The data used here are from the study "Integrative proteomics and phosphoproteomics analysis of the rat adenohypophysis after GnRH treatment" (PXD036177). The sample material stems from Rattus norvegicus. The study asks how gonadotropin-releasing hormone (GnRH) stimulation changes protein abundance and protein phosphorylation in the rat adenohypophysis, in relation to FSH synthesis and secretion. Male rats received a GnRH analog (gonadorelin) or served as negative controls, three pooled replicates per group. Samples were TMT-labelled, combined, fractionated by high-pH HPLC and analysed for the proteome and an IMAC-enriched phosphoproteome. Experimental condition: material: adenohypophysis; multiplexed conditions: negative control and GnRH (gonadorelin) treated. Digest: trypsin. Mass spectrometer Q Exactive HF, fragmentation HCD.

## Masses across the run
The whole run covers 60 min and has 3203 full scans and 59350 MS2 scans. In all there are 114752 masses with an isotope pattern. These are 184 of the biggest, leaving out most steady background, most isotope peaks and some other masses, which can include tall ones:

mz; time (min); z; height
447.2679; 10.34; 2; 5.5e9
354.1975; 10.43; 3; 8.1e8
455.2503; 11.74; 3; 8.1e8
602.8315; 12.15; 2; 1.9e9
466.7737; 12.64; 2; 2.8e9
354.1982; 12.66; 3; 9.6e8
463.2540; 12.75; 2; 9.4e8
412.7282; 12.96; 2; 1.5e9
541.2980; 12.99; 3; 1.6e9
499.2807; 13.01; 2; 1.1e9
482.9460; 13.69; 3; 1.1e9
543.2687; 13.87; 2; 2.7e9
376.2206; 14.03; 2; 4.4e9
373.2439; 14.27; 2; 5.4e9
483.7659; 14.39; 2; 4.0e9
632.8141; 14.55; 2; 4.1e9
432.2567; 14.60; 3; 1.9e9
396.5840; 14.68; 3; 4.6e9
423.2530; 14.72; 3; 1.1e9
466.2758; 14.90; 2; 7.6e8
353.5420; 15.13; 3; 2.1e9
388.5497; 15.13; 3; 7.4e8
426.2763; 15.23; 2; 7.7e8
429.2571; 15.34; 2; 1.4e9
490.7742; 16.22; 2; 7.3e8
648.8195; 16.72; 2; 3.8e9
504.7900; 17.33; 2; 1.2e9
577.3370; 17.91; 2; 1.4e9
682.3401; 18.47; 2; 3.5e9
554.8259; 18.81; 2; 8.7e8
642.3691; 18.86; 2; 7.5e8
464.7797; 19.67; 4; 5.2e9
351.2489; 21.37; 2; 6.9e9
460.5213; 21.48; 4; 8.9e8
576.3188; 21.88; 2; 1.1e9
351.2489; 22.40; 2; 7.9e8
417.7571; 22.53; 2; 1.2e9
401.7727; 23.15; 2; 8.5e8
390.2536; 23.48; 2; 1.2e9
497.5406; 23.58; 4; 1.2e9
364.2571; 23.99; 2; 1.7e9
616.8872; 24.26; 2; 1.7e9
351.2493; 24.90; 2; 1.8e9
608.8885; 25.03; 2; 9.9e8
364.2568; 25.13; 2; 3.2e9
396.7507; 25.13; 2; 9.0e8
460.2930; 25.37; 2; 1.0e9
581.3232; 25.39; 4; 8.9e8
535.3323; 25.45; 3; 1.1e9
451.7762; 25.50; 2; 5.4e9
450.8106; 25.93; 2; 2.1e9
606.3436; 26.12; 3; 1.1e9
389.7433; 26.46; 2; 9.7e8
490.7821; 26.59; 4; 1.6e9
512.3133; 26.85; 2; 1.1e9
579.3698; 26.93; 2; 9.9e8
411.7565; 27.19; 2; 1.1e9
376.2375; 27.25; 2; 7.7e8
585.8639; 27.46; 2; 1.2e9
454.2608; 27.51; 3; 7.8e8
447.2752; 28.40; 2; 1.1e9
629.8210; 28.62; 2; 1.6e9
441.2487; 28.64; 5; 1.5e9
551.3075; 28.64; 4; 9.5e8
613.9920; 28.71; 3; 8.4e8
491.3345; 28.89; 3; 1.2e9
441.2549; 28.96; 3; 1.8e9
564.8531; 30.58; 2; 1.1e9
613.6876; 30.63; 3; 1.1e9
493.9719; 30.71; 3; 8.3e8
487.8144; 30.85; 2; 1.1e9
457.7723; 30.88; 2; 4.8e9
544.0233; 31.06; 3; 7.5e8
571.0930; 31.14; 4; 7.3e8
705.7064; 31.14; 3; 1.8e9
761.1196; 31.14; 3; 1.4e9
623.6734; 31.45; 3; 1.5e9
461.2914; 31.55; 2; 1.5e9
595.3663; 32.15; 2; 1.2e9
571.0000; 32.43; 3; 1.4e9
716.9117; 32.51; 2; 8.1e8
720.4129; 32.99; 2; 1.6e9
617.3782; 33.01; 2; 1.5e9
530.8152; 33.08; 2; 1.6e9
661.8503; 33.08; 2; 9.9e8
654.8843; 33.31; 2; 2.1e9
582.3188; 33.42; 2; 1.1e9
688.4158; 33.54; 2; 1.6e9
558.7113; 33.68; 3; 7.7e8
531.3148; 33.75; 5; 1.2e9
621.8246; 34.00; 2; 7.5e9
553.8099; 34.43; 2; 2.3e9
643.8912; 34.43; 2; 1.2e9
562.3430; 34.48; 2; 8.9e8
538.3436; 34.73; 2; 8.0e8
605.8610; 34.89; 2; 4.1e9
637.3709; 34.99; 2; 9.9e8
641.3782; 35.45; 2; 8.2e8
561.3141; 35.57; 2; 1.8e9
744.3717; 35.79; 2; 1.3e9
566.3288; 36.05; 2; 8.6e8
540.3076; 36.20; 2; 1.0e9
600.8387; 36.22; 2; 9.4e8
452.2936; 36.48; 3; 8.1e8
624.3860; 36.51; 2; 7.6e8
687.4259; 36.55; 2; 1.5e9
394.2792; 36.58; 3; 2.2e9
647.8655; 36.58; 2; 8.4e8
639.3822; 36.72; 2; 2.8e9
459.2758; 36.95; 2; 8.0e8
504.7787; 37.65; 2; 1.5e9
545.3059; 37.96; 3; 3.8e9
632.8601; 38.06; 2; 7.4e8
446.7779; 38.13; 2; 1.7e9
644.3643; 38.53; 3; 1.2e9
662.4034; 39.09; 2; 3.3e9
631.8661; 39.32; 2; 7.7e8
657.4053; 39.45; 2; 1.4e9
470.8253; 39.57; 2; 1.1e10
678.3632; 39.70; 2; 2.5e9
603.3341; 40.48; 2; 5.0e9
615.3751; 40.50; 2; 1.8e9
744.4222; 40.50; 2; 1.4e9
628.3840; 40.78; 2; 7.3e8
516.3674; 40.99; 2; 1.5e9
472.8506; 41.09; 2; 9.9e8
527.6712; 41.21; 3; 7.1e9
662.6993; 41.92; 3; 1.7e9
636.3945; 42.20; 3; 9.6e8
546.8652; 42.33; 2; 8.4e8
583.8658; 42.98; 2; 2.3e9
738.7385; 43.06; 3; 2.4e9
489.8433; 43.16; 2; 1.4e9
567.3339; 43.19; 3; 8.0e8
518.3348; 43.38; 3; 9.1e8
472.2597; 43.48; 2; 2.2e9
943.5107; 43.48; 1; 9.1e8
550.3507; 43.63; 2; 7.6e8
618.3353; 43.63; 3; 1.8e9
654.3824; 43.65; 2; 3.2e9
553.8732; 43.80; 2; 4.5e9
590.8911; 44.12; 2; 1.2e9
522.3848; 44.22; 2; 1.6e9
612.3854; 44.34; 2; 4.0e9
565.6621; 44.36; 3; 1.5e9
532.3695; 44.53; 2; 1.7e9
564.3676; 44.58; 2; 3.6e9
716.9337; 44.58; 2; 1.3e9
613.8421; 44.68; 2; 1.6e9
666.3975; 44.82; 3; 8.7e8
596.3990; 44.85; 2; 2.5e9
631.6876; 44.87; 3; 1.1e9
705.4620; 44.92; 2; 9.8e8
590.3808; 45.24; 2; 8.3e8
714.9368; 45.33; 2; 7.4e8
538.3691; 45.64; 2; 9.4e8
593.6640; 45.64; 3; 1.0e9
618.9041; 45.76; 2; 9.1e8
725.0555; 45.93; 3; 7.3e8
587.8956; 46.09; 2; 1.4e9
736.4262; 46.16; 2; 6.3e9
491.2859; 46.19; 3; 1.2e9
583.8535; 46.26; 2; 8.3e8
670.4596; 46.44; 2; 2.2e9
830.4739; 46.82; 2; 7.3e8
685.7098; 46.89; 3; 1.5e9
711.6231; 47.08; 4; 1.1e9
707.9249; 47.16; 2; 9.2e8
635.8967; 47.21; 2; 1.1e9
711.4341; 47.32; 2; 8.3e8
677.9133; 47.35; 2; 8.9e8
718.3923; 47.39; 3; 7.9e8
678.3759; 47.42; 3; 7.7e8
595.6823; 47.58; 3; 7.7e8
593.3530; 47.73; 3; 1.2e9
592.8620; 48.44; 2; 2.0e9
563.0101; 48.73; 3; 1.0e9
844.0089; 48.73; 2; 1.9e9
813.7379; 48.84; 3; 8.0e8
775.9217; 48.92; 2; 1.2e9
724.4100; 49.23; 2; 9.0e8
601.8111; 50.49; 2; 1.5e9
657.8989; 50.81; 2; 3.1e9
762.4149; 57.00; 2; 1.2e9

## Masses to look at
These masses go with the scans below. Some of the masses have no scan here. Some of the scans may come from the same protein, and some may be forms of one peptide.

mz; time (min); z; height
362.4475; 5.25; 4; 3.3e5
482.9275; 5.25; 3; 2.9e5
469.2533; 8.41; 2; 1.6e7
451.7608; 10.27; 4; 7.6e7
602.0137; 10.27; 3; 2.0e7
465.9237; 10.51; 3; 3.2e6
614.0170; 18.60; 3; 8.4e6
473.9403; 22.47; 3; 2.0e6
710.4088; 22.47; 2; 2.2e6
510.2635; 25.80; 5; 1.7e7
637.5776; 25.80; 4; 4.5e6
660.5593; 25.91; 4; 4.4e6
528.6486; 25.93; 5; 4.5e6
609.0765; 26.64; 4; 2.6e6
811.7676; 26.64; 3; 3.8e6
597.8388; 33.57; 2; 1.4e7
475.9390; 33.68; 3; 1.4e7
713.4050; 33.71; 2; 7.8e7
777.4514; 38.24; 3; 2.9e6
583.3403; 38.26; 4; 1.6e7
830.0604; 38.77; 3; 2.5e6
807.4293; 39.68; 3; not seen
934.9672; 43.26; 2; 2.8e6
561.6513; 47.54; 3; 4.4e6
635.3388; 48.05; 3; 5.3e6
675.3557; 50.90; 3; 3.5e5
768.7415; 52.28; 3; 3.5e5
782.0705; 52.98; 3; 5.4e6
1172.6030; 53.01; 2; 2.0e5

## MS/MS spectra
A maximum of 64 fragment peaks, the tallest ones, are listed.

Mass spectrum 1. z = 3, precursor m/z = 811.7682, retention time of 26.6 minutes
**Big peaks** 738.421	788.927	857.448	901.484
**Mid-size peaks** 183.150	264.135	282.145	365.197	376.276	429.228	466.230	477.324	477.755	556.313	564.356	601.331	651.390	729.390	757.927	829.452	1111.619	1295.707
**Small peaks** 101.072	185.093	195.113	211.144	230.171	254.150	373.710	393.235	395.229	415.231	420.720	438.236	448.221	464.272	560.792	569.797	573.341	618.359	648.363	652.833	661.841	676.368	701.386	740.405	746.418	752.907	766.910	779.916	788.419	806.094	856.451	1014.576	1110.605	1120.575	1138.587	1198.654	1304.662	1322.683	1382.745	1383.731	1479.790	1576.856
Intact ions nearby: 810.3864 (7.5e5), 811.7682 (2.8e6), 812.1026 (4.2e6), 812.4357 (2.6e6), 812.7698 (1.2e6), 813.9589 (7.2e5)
Putative peptide: [+229.1629]-YAHQQPPSPSPIYSSSTK[+229.1629], firm
Annotation: 101.072 = imm(Q), 183.150 = int(PI-CO), 185.093 = int(PS), 195.113 = int(PP), 211.144 = int(PI), 230.171 = intact tag, 264.135 = int(PPS-H2O), 282.145 = int(PPS), 365.197 = b4++, 376.276 = y1+, 393.235 = b1+, 395.229 = int(PSPI), 429.228 = b5++, 464.272 = b2+, 466.230 = int(PPSPS), 477.324 = y2+, 477.755 = b6++, 556.313 = y8++, 560.792 = b8-H2O++, 564.356 = y3+, 569.797 = b8++, 573.341 = a3+, 601.331 = b3+, 648.363 = y10++, 651.390 = y4+, 652.833 = b10-H2O++, 661.841 = b10++, 729.390 = b4+, 738.421 = y5+, 740.405 = y12++, 766.910 = b12++, 779.916 = y13-H2O++, 788.927 = y13++, 806.094 = p-NH3+++, 829.452 = a5+, 857.448 = b5+, 901.484 = y6+, 1014.576 = y7+, 1111.619 = y8+, 1120.575 = b8-H2O+, 1138.587 = b8+, 1198.654 = y9+, 1295.707 = y10+, 1304.662 = b10-H2O+, 1322.683 = b10+, 1382.745 = y11+, 1479.790 = y12+, 1576.856 = y13+

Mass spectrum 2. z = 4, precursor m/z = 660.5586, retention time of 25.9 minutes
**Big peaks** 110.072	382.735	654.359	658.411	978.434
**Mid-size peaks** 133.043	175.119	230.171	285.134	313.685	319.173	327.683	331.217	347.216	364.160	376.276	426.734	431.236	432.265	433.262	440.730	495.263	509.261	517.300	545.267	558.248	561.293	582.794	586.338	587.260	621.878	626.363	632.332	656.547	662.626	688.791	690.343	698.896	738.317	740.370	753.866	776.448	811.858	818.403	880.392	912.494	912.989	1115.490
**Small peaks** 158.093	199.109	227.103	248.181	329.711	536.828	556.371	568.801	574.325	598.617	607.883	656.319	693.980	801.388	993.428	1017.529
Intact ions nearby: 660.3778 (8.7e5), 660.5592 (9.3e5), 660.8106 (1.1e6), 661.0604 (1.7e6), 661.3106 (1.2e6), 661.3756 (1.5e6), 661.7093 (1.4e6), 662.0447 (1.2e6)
Putative peptide: [+229.1629]-TWHPEHFVC[+57.0215]THC[+57.0215]QEEIGSR, firm
Annotation: 110.072 = imm(H), 133.043 = imm(C(cam)), 158.093 = y1-NH3+, 175.119 = y1+, 199.109 = int(PE-CO), 227.103 = int(PE), 230.171 = intact tag, 285.134 = int(HF), 319.173 = y3+, 327.683 = b3++, 331.217 = b1+, 364.160 = int(HPE), 440.730 = b5++, 509.261 = b6++, 517.300 = b2+, 558.248 = y9++, 561.293 = y5+, 582.794 = b7++, 587.260 = y14+++, 626.363 = a3+, 632.332 = b8++, 654.359 = b3+, 662.626 = y16+++, 688.791 = y11++, 690.343 = y6+, 738.317 = y12++, 753.866 = b10-H2O++, 811.858 = y13++, 818.403 = y7+, 880.392 = y14++, 978.434 = y8+, 993.428 = y16++, 1115.490 = y9+

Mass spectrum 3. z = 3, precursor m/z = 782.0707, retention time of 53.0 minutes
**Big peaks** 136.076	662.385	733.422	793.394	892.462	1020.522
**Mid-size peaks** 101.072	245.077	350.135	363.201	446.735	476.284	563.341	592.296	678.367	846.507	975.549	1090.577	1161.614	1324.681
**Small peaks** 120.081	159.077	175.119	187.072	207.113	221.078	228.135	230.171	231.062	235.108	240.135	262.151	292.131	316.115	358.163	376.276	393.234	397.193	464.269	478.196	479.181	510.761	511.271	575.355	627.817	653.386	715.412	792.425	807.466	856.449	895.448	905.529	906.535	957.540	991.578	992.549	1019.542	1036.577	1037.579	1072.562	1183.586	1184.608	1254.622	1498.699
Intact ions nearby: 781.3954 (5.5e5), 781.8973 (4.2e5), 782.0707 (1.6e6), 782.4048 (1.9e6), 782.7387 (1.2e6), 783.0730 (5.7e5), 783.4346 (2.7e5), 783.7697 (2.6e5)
Putative peptide: [+229.1629]-YAVDDVQYADEIASVLTSR, firm
Annotation: 101.072 = imm(Q), 136.076 = imm(Y), 159.077 = int(AS), 175.119 = y1+, 187.072 = int(AD), 207.113 = int(YA-CO), 228.135 = int(VQ), 230.171 = intact tag, 231.062 = int(DD), 235.108 = int(YA), 245.077 = int(DE), 262.151 = y2+, 292.131 = int(QY), 316.115 = int(ADE), 350.135 = int(YAD), 358.163 = int(DEI), 363.201 = y3+, 393.234 = b1+, 464.269 = b2+, 476.284 = y4+, 478.196 = int(QYAD), 479.181 = int(YADE), 563.341 = b3+, 575.355 = y5+, 662.385 = y6+, 678.367 = b4+, 715.412 = y7-H2O+, 733.422 = y7+, 793.394 = b5+, 846.507 = y8+, 892.462 = b6+, 957.540 = y9-H2O+, 975.549 = y9+, 1020.522 = b7+, 1072.562 = y10-H2O+, 1090.577 = y10+, 1161.614 = y11+, 1183.586 = b8+, 1254.622 = b9+, 1324.681 = y12+, 1498.699 = b11+

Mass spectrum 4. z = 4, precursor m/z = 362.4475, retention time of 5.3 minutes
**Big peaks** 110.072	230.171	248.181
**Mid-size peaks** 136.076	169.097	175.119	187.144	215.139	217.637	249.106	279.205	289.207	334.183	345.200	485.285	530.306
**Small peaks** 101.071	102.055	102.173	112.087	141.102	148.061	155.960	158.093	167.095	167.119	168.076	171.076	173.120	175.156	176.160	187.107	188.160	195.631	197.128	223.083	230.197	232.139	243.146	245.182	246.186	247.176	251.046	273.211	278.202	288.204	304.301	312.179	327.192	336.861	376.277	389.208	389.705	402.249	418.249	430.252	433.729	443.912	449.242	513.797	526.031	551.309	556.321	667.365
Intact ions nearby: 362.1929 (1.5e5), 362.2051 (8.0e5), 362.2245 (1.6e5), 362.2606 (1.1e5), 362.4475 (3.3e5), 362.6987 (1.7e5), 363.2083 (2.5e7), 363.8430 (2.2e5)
Putative peptide: [+229.1629]-TSYAQHQQVR, firm
Annotation: 101.071 = imm(Q), 110.072 = imm(H), 112.087 = imm(R-NH3), 136.076 = imm(Y), 158.093 = y1-NH3+, 175.119 = y1+, 230.171 = intact tag, 334.183 = y5++, 389.705 = y6-NH3++, 402.249 = y3+, 418.249 = b2+, 433.729 = y7++, 530.306 = y4+, 667.365 = y5+

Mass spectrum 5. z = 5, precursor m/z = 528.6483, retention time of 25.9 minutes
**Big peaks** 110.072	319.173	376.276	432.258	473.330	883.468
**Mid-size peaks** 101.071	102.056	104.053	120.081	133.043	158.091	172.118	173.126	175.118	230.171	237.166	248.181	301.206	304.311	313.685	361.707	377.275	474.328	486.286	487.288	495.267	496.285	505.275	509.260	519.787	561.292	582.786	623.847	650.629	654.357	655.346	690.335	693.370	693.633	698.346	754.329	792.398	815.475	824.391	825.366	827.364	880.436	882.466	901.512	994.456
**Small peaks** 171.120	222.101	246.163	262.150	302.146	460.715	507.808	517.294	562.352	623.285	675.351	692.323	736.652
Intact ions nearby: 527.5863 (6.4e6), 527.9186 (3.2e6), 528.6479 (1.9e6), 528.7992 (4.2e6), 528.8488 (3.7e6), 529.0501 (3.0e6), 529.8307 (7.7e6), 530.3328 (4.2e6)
Same neutral mass as scan 2, in a different charge state and at about the same time. Shared peaks include that scan's b2+, b3+, b6++, b7++, y1+, y3+, y5+ and y6+.
Putative peptide: [+229.1629]-TWHPEHFVC[+57.0215]THC[+57.0215]QEEIGSR, firm
Annotation: 101.071 = imm(Q), 102.056 = imm(E), 110.072 = imm(H), 120.081 = imm(F), 133.043 = imm(C(cam)), 158.091 = y1-NH3+, 175.118 = y1+, 262.150 = y2+, 302.146 = y3-NH3+, 319.173 = y3+, 432.258 = y4+, 509.260 = b6++, 517.294 = b2+, 561.292 = y5+, 582.786 = b7++, 650.629 = b13+++, 654.357 = b3+, 690.335 = y6+, 693.633 = b14+++, 736.652 = b15+++, 880.436 = b5+

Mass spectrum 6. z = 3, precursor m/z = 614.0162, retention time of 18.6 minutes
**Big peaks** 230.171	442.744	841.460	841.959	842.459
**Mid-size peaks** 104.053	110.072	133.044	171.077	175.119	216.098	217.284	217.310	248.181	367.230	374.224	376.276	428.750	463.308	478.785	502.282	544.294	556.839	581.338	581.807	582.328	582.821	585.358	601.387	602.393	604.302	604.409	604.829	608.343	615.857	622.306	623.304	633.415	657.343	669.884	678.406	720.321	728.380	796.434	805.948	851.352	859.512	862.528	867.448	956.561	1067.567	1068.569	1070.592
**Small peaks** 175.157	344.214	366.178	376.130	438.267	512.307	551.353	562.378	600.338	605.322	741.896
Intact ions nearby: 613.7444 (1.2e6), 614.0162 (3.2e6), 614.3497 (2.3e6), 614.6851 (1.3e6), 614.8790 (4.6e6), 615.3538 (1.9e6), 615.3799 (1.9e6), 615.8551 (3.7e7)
Putative peptide: [+229.1629]-GSQPERPPEAVSK[+229.1629], firm
Annotation: 230.171 = intact tag, 374.224 = b2+, 376.276 = y1+, 442.744 = b6++, 463.308 = y2+, 478.785 = y7++, 502.282 = b3+, 556.839 = y8++, 562.378 = y3+, 608.343 = p-NH3+++, 633.415 = y4+, 669.884 = y10++, 728.380 = b5+, 859.512 = y6+, 867.448 = b6-NH3+, 956.561 = y7+

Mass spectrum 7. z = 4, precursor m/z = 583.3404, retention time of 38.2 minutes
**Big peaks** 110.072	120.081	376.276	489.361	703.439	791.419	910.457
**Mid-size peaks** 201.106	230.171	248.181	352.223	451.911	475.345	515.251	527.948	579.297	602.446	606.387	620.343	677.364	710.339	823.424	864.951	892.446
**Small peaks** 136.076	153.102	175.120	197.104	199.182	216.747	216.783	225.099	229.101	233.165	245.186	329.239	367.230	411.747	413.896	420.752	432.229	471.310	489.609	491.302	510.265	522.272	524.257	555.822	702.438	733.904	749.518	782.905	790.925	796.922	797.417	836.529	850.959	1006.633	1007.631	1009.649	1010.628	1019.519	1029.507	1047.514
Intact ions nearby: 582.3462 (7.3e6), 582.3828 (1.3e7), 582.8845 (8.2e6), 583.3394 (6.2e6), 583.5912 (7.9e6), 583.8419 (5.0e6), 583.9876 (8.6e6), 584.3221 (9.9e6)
Putative peptide: [+229.1629]-HQEK[+229.1629]EENLDFIIK[+229.1629], firm
Annotation: 110.072 = imm(H), 120.081 = imm(F), 230.171 = intact tag, 245.186 = y2++, 367.230 = b1+, 376.276 = y1+, 413.896 = b6+++, 451.911 = b7+++, 489.361 = y2+, 489.609 = b8+++, 491.302 = b4++, 527.948 = b9+++, 555.822 = b5++, 602.446 = y3+, 620.343 = b6++, 677.364 = b7++, 733.904 = b8++, 749.518 = y4+, 782.905 = b9-NH3++, 791.419 = b9++, 864.951 = b10++

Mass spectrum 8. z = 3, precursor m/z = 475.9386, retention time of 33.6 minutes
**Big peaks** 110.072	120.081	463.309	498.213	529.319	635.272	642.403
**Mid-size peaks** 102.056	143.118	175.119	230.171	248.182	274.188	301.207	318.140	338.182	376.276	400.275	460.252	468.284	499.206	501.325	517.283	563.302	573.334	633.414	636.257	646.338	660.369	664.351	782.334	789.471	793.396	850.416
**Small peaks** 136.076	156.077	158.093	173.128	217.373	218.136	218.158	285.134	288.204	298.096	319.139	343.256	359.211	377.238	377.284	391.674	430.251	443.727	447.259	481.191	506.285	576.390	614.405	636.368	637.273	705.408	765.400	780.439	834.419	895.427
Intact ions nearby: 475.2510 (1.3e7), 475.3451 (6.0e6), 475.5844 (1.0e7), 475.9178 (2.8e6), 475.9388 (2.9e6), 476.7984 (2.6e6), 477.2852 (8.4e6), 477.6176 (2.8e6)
Putative peptide: [+229.1629]-EASFEGISK[+229.1629], firm
Annotation: 102.056 = imm(E), 120.081 = imm(F), 230.171 = intact tag, 359.211 = b1+, 376.276 = y1+, 430.251 = b2+, 463.309 = y2+, 517.283 = b3+, 576.390 = y3+, 633.414 = y4+, 646.338 = b4-H2O+, 664.351 = b4+, 765.400 = a5+, 793.396 = b5+, 850.416 = b6+

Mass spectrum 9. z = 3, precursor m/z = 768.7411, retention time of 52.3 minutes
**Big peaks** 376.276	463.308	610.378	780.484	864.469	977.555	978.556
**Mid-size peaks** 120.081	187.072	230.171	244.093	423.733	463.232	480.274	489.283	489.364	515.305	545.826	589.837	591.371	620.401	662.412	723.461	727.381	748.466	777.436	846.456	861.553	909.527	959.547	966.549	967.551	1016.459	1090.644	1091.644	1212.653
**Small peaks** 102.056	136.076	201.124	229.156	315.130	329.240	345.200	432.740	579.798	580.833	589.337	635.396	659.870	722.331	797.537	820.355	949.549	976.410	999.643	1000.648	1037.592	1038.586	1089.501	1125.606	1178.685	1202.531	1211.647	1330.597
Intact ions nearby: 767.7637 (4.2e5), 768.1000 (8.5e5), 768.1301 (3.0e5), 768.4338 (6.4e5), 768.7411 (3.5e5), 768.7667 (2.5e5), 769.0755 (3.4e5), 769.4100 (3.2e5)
Putative peptide: [+229.1629]-GDLPDC[+57.0215]EADQLLQMIK[+229.1629], firm
Annotation: 102.056 = imm(E), 230.171 = intact tag, 376.276 = y1+, 489.364 = y2+, 515.305 = b3+, 620.401 = y3+, 727.381 = b5+, 748.466 = y4+, 861.553 = y5+, 1016.459 = b7+, 1202.531 = b9+, 1330.597 = b10+

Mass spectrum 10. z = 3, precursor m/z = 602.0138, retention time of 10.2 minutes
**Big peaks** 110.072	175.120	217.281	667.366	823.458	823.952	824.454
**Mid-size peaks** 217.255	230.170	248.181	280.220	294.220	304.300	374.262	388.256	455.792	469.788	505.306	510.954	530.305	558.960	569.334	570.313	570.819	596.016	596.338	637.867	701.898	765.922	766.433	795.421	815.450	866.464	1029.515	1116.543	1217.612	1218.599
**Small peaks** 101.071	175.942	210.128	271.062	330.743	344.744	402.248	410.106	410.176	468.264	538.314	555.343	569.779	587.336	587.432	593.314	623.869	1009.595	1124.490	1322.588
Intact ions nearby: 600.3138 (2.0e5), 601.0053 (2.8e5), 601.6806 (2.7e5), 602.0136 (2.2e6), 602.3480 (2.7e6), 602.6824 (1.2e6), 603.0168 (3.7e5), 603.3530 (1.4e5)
Compared with scan 4, the neutral mass is about 357.26 Da heavier. The peaks in common include scan 4's y1+, y3+, y4+ and y5+.
Putative peptide: [+229.1629]-K[+229.1629]TSYAQHQQVR, firm
Annotation: 101.071 = imm(Q), 110.072 = imm(H), 175.120 = y1+, 230.170 = intact tag, 294.220 = b1++, 344.744 = b2++, 388.256 = b3++, 402.248 = y3+, 469.788 = b4++, 505.306 = b5++, 530.305 = y4+, 569.334 = b6++, 587.432 = b1+, 596.016 = p-H2O+++, 596.338 = p-NH3+++, 637.867 = b7++, 667.366 = y5+, 701.898 = b8++, 765.922 = b9++, 795.421 = y6+, 815.450 = b10++, 866.464 = y7+, 1009.595 = b5+, 1029.515 = y8+, 1116.543 = y9+, 1217.612 = y10+

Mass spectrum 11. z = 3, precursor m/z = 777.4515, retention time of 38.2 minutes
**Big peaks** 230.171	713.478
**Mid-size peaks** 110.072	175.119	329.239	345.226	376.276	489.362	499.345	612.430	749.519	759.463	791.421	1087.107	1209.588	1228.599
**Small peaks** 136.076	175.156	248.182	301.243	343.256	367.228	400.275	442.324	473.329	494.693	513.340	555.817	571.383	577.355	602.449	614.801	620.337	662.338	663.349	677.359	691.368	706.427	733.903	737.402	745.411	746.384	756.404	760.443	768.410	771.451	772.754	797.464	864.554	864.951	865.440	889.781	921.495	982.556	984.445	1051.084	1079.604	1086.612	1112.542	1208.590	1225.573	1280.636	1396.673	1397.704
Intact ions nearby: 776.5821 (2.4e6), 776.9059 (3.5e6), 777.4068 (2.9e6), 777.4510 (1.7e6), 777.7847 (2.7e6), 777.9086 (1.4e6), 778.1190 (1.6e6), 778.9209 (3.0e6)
Same neutral mass as scan 7, at another charge and at about the same time. Shared peaks include scan 7's b7++, b8++, b9++, b10++, y1+, y2+, y3+ and y4+.
Putative peptide: [+229.1629]-HQEK[+229.1629]EENLDFIIK[+229.1629], firm
Annotation: 110.072 = imm(H), 230.171 = intact tag, 367.228 = b1+, 376.276 = y1+, 489.362 = y2+, 555.817 = b5++, 602.449 = y3+, 620.337 = b6++, 677.359 = b7++, 733.903 = b8++, 749.519 = y4+, 771.451 = p-H2O+++, 791.421 = b9++, 864.554 = y5+, 864.951 = b10++, 921.495 = b11++, 982.556 = y12++

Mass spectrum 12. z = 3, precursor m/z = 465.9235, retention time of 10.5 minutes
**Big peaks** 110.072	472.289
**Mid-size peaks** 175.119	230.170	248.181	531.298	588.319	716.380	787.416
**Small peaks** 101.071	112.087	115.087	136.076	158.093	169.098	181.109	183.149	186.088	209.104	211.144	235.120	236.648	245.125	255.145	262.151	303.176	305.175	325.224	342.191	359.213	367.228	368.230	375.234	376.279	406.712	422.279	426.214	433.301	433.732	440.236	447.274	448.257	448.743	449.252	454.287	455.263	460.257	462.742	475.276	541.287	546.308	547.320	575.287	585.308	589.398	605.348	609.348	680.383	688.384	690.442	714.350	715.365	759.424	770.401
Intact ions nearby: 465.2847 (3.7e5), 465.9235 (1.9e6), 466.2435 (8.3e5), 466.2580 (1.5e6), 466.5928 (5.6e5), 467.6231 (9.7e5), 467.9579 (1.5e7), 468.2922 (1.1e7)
Putative peptide: [+229.1629]-ETAGQAHPLSR, firm
Annotation: 101.071 = imm(Q), 110.072 = imm(H), 112.087 = imm(R-NH3), 158.093 = y1-NH3+, 175.119 = y1+, 181.109 = int(AH-CO), 183.149 = int(PL-CO), 186.088 = int(GQ), 209.104 = int(AH), 211.144 = int(PL), 230.170 = intact tag, 235.120 = int(HP), 236.648 = y4++, 245.125 = y2-NH3+, 262.151 = y2+, 305.175 = y5++, 359.213 = b1+, 375.234 = y3+, 455.263 = y4-NH3+, 460.257 = b2+, 462.742 = b7++, 472.289 = y4+, 531.298 = b3+, 588.319 = b4+, 609.348 = y5+, 680.383 = y6+, 688.384 = a5+, 716.380 = b5+, 759.424 = a6+, 787.416 = b6+

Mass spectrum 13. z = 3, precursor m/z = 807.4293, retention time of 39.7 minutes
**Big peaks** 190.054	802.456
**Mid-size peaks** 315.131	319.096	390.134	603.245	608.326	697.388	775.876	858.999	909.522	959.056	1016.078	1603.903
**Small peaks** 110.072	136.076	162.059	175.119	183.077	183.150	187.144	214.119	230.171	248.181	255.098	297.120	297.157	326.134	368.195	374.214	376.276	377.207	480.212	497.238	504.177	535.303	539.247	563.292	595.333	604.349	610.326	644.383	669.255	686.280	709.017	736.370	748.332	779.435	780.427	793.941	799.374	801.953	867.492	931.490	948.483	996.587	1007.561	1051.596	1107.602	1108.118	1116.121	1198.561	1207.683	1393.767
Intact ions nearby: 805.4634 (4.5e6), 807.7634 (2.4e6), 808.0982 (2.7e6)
Putative peptide: [+42.0106]-M[+15.9949]EANVTIPIWQNK[+229.1629]PHGAAR, firm
Annotation: 110.072 = imm(H), 162.059 = a1+, 175.119 = y1+, 190.054 = b1+, 214.119 = int(NV), 230.171 = intact tag, 255.098 = b2-CH4SO+, 297.120 = int(EAN-H2O), 315.131 = int(EAN), 319.096 = b2+, 326.134 = b3-CH4SO+, 374.214 = y4+, 390.134 = b3+, 504.177 = b4+, 539.247 = b5-CH4SO+, 603.245 = b5+, 604.349 = y9++, 608.326 = y6+, 686.280 = b6-H2O+, 697.388 = y10++, 793.941 = y12-NH3++, 799.374 = b7-H2O+, 802.456 = y12++, 858.999 = y13++, 909.522 = y14++, 959.056 = y15++, 996.587 = int(PIWQNK[+229.1629]), 1007.561 = y16-NH3++, 1016.078 = y16++, 1051.596 = y17++, 1107.602 = y18-NH3++, 1116.121 = y18++, 1207.683 = y9+, 1393.767 = y10+, 1603.903 = y12+

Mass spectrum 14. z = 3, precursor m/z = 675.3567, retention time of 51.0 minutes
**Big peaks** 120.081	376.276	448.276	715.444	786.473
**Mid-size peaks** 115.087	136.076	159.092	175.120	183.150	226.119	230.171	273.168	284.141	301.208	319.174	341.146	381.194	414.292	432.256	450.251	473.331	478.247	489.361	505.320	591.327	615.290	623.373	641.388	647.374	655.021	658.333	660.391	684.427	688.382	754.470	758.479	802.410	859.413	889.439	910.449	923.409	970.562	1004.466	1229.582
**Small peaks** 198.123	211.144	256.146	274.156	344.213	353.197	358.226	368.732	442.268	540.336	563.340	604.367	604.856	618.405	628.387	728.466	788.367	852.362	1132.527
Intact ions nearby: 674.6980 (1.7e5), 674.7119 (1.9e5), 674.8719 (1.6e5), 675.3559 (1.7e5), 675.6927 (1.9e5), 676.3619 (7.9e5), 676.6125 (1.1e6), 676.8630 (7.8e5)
Putative peptide: [+229.1629]-NPVTIFSLATNEM[+15.9949]WR, firm
Annotation: 120.081 = imm(F), 159.092 = imm(W), 175.120 = y1+, 230.171 = intact tag, 344.213 = b1+, 540.336 = b3+, 623.373 = b4-H2O+, 641.388 = b4+, 754.470 = b5+, 788.367 = y6-CH4SO+, 852.362 = y6+, 859.413 = y7-CH4SO+, 923.409 = y7+, 970.562 = b7-H2O+

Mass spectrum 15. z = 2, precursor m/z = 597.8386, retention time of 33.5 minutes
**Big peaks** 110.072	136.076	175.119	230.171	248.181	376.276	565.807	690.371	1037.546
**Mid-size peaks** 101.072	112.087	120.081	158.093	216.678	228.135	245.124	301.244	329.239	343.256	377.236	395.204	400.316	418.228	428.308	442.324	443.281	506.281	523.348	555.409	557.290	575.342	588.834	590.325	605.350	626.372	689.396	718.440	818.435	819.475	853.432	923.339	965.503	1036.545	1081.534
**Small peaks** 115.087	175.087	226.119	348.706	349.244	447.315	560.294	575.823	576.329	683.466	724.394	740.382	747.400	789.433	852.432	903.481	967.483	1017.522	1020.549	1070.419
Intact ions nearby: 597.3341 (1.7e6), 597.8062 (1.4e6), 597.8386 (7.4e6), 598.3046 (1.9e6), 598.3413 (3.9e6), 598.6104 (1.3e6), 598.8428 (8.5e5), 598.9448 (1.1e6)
Putative peptide: [+229.1629]-FEVITNSR, firm
Annotation: 112.087 = imm(R-NH3), 120.081 = imm(F), 158.093 = y1-NH3+, 175.119 = y1+, 230.171 = intact tag, 245.124 = y2-NH3+, 349.244 = a1+, 377.236 = b1+, 506.281 = b2+, 588.834 = p-H2O++, 590.325 = y5+, 605.350 = b3+, 689.396 = y6+, 718.440 = b4+, 818.435 = y7+, 819.475 = b5+, 1020.549 = b7+

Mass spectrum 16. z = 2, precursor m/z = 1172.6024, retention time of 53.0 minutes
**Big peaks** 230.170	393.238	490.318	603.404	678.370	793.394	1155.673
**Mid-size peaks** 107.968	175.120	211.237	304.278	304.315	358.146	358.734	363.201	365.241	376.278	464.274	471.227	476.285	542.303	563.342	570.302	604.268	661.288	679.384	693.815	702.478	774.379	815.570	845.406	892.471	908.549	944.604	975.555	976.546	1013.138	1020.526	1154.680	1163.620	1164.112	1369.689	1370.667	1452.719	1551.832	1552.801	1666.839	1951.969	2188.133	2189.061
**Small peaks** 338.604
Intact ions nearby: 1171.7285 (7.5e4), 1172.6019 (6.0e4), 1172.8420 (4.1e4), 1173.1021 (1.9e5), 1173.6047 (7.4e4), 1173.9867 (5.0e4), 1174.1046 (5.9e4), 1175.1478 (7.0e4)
The same neutral mass as scan 3, in a different charge state and at about the same time. Recurring here: scan 3's b4+, b5+, b6+, b7+, y1+, y3+, y4+ and y9+.
Putative peptide: [+229.1629]-YAVDDVQYADEIASVLTSR, firm
Annotation: 175.120 = y1+, 230.170 = intact tag, 363.201 = y3+, 365.241 = a1+, 393.238 = b1+, 464.274 = b2+, 476.285 = y4+, 563.342 = b3+, 678.370 = b4+, 793.394 = b5+, 892.471 = b6+, 975.555 = y9+, 1020.526 = b7+, 1666.839 = y15+, 1951.969 = y18+

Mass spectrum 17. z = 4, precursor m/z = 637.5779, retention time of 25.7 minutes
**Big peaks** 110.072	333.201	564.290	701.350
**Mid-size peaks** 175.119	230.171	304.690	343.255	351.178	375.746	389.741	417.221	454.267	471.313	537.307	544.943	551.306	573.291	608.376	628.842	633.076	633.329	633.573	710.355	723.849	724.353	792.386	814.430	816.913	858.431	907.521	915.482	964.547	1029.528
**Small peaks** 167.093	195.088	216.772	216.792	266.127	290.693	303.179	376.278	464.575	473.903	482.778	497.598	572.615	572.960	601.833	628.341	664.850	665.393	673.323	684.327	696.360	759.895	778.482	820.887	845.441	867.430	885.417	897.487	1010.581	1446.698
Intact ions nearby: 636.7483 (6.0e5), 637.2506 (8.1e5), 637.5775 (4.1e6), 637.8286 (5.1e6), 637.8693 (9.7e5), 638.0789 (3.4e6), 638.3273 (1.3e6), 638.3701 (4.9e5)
Putative peptide: [+229.1629]-LQHGLEGHTGC[+57.0215]VNTLHFNQR, firm
Annotation: 110.072 = imm(H), 167.093 = int(HG-CO), 175.119 = y1+, 195.088 = int(HG), 230.171 = intact tag, 266.127 = int(QH), 303.179 = y2+, 304.690 = b3++, 333.201 = b4++, 343.255 = b1+, 351.178 = y5++, 389.741 = b5++, 417.221 = y3+, 454.267 = b6++, 471.313 = b2+, 473.903 = b11+++, 482.778 = b7++, 544.943 = b13+++, 551.306 = b8++, 564.290 = y4+, 601.833 = b9++, 608.376 = b3+, 633.076 = p-H2O++++, 633.329 = p-NH3++++, 665.393 = b4+, 673.323 = y11++, 684.327 = y5-NH3+, 701.350 = y5+, 710.355 = b11++, 723.849 = y12++, 724.353 = y12++ isotope, 759.895 = b12++, 778.482 = b5+, 792.386 = y13++, 814.430 = y6+, 816.913 = b13++, 820.887 = y14++, 858.431 = b14-H2O++, 867.430 = b14++, 885.417 = y15++, 897.487 = y7-H2O+, 907.521 = b6+, 915.482 = y7+, 964.547 = b7+, 1029.528 = y8+, 1446.698 = y12+

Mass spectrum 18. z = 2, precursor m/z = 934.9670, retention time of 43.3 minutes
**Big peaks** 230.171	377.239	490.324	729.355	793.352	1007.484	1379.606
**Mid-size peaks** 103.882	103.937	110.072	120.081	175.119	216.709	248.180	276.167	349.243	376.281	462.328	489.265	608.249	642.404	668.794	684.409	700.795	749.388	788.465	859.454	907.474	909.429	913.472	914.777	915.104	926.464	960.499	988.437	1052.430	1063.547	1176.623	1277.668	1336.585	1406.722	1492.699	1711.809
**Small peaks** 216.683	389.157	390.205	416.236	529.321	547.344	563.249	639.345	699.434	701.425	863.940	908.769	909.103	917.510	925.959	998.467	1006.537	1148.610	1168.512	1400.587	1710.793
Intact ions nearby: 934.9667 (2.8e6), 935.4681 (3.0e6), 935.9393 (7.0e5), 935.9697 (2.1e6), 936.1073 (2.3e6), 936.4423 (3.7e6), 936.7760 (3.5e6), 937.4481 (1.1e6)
Putative peptide: [+229.1629]-FLPNSGDSTLAMC[+57.0215]AR, good
Annotation: 120.081 = imm(F), 175.119 = y1+, 230.171 = intact tag, 349.243 = a1+, 377.239 = b1+, 389.157 = y3-NH3+, 462.328 = a2+, 490.324 = b2+, 701.425 = b4+, 909.429 = y8+, 925.959 = p-H2O++, 926.464 = p-H2O++ isotope, 960.499 = b7+, 1168.512 = y11+, 1379.606 = y13+, 1492.699 = y14+

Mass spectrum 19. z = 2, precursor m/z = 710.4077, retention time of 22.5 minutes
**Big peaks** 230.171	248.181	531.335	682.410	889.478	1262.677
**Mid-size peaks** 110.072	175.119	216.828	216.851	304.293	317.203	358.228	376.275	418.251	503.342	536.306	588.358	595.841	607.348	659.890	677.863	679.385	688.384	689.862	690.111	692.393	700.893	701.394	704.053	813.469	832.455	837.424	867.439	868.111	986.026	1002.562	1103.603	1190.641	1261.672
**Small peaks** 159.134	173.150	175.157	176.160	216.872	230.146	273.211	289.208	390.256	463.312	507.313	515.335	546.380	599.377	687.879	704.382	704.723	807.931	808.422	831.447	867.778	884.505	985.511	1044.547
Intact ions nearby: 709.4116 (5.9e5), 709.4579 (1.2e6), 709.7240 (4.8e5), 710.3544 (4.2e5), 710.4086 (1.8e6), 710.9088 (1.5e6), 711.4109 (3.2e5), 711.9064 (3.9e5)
Putative peptide: [+229.1629]-STLGPQAC[+57.0215]K[+229.1629], firm
Annotation: 230.171 = intact tag, 289.208 = a1+, 317.203 = b1+, 376.275 = y1+, 390.256 = a2+, 418.251 = b2+, 503.342 = a3+, 531.335 = b3+, 536.306 = y2+, 588.358 = b4+, 607.348 = y3+, 813.469 = b6+, 832.455 = y5+, 884.505 = b7+, 889.478 = y6+, 1002.562 = y7+, 1103.603 = y8+

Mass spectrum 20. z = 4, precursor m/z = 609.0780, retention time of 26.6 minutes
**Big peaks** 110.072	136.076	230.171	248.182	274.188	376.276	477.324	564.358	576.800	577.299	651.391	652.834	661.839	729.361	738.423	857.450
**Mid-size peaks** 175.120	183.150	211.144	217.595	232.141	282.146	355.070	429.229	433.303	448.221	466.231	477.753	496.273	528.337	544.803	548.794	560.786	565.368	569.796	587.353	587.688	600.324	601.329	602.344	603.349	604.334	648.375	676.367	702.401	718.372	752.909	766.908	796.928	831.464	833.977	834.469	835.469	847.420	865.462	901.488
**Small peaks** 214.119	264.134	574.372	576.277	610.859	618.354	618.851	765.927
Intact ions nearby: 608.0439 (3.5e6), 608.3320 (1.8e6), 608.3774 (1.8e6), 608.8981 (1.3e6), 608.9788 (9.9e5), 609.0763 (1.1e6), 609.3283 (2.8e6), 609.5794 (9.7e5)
The same neutral mass as scan 1, in a different charge state and at about the same time. Recurring here: scan 1's b10++, b12++, y1+, y2+, y3+, y4+, y5+ and y6+.
Putative peptide: [+229.1629]-YAHQQPPSPSPIYSSSTK[+229.1629], firm
Annotation: 110.072 = imm(H), 136.076 = imm(Y), 183.150 = int(PI-CO), 211.144 = int(PI), 230.171 = intact tag, 264.134 = int(PPS-H2O), 282.146 = int(PPS), 376.276 = y1+, 429.229 = b5++, 466.231 = int(PPSPS), 477.324 = y2+, 477.753 = b6++, 560.786 = b8-H2O++, 564.358 = y3+, 569.796 = b8++, 601.329 = b3+, 651.391 = y4+, 652.834 = b10-H2O++, 661.839 = b10++, 738.423 = y5+, 766.908 = b12++, 857.450 = b5+, 901.488 = y6+

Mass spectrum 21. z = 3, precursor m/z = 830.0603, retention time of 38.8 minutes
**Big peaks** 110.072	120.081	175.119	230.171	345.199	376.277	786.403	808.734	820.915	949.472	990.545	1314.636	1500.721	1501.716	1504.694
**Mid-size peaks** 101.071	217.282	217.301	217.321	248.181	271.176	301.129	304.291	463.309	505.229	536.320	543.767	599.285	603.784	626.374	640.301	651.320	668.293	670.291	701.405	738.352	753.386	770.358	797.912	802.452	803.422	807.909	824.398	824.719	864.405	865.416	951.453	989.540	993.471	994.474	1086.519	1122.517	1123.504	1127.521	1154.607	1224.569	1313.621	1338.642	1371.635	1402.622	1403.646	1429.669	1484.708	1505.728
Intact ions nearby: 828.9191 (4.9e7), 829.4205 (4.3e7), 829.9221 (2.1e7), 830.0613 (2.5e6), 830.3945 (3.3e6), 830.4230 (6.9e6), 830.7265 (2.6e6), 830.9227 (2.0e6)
Putative peptide: [+229.1629]-EYEM[+15.9949]ESLFQHYC[+57.0215]YSK[+229.1629], firm
Annotation: 101.071 = imm(Q), 110.072 = imm(H), 120.081 = imm(F), 230.171 = intact tag, 376.277 = y1+, 463.309 = y2+, 543.767 = y6++, 599.285 = y7-NH3++, 626.374 = y3+, 651.320 = b3+, 770.358 = b10++, 786.403 = y4+, 949.472 = y5+, 1086.519 = y6+, 1127.521 = b7+, 1338.642 = b9-CH4SO+

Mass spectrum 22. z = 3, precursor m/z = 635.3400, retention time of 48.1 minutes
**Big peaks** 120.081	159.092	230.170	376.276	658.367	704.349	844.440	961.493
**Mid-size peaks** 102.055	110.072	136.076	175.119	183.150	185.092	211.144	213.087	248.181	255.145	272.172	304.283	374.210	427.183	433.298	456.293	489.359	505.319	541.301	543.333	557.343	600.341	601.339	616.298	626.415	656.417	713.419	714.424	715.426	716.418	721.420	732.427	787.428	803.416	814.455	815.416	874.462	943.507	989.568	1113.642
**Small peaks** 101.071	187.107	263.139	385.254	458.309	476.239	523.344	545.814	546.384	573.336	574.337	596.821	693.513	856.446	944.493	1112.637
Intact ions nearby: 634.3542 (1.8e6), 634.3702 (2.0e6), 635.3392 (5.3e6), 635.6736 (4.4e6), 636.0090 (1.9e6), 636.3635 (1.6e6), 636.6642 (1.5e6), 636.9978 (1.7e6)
Putative peptide: [+229.1629]-ALEDWVSSETTALPR, firm
Annotation: 102.055 = imm(E), 159.092 = imm(W), 175.119 = y1+, 230.170 = intact tag, 255.145 = y2-NH3+, 272.172 = y2+, 385.254 = y3+, 456.293 = y4+, 543.333 = b3+, 557.343 = y5+, 658.367 = b4+, 787.428 = y7+, 844.440 = b5+, 856.446 = y8-H2O+, 874.462 = y8+, 943.507 = b6+, 961.493 = y9+

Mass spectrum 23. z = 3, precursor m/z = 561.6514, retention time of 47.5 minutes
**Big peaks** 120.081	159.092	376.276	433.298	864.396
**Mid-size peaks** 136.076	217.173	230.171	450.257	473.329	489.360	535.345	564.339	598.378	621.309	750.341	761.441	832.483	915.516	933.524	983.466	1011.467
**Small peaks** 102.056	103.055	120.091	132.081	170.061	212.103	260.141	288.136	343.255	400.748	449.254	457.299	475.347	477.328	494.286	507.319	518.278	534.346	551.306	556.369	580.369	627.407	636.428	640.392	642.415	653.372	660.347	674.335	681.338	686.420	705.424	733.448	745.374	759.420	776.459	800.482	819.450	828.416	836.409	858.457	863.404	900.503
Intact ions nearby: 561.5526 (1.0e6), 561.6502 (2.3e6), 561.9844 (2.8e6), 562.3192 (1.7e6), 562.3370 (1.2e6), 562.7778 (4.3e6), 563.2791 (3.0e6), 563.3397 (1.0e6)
Putative peptide: [+229.1629]-LPASYATWMGK[+229.1629], firm
Annotation: 136.076 = imm(Y), 159.092 = imm(W), 230.171 = intact tag, 343.255 = b1+, 376.276 = y1+, 433.298 = y2+, 564.339 = y3+, 580.369 = b4-H2O+, 598.378 = b4+, 733.448 = a5+, 761.441 = b5+, 832.483 = b6+, 915.516 = b7-H2O+, 933.524 = b7+

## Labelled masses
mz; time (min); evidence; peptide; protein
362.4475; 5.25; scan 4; [+229.1629]-TSYAQHQQVR; Rps3a
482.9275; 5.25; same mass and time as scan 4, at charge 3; [+229.1629]-TSYAQHQQVR; Rps3a
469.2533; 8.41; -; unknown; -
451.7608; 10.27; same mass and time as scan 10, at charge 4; [+229.1629]-K[+229.1629]TSYAQHQQVR; Rps3a
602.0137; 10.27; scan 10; [+229.1629]-K[+229.1629]TSYAQHQQVR; Rps3a
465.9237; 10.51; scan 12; [+229.1629]-ETAGQAHPLSR; Arhgef28
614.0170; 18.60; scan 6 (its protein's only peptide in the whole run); [+229.1629]-GSQPERPPEAVSK[+229.1629]; Nsrp1 (rests on one peptide)
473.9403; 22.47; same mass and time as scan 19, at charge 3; [+229.1629]-STLGPQAC[+57.0215]K[+229.1629]; Arhgef28
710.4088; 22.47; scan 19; [+229.1629]-STLGPQAC[+57.0215]K[+229.1629]; Arhgef28
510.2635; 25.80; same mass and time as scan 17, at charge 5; [+229.1629]-LQHGLEGHTGC[+57.0215]VNTLHFNQR; Dcaf8
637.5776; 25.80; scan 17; [+229.1629]-LQHGLEGHTGC[+57.0215]VNTLHFNQR; Dcaf8
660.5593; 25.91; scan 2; [+229.1629]-TWHPEHFVC[+57.0215]THC[+57.0215]QEEIGSR; Pxn
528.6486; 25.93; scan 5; [+229.1629]-TWHPEHFVC[+57.0215]THC[+57.0215]QEEIGSR; Pxn
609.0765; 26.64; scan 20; [+229.1629]-YAHQQPPSPSPIYSSSTK[+229.1629]; Pxn
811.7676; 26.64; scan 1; [+229.1629]-YAHQQPPSPSPIYSSSTK[+229.1629]; Pxn
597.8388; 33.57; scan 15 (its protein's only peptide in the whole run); [+229.1629]-FEVITNSR; Arap1 (rests on one peptide)
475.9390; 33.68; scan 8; [+229.1629]-EASFEGISK[+229.1629]; Pepd
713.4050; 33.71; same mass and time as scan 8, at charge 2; [+229.1629]-EASFEGISK[+229.1629]; Pepd
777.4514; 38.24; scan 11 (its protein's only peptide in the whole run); [+229.1629]-HQEK[+229.1629]EENLDFIIK[+229.1629]; Zng1 (rests on one peptide)
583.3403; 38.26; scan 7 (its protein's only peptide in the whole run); [+229.1629]-HQEK[+229.1629]EENLDFIIK[+229.1629]; Zng1 (rests on one peptide)
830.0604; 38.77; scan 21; [+229.1629]-EYEM[+15.9949]ESLFQHYC[+57.0215]YSK[+229.1629]; Pepd
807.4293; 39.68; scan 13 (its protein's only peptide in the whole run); [+42.0106]-M[+15.9949]EANVTIPIWQNK[+229.1629]PHGAAR; Mtfr1l (rests on one peptide)
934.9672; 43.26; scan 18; [+229.1629]-FLPNSGDSTLAMC[+57.0215]AR; Dcaf8
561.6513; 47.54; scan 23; [+229.1629]-LPASYATWMGK[+229.1629]; Pepd
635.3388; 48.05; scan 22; [+229.1629]-ALEDWVSSETTALPR; Dcaf8
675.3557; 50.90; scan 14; [+229.1629]-NPVTIFSLATNEM[+15.9949]WR; Ssbp1
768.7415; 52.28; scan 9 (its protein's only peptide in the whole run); [+229.1629]-GDLPDC[+57.0215]EADQLLQMIK[+229.1629]; Atxn3 (rests on one peptide)
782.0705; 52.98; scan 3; [+229.1629]-YAVDDVQYADEIASVLTSR; Pepd
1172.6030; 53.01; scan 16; [+229.1629]-YAVDDVQYADEIASVLTSR; Pepd

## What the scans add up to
- Scans 1, 2, 5 and 20: 2 peptides of Paxillin (Pxn, Q66H76). These scans cover residues 76-93 and 371-389 of its 586 residues.
- Scans 3, 8, 16, 21 and 23: 4 peptides of Xaa-Pro dipeptidase (Pepd, Q5I0D7). These scans cover residues 100-110, 121-139, 160-168 and 219-233 of its 492 residues.
- Scans 4 and 10: 2 peptides of Small ribosomal subunit protein eS1 (Rps3a, P49242). These scans cover residues 152-162 of its 264 residues.
- Scans 12 and 19: 2 peptides of Rho guanine nucleotide exchange factor 28 (Arhgef28, P0C6P5). These scans cover residues 407-415 and 746-756 of its 1700 residues.
- Scans 17, 18 and 22: 3 peptides of DDB1- and CUL4-associated factor 8 (Dcaf8, Q5U2M6). These scans cover residues 129-143, 179-198 and 238-252 of its 591 residues.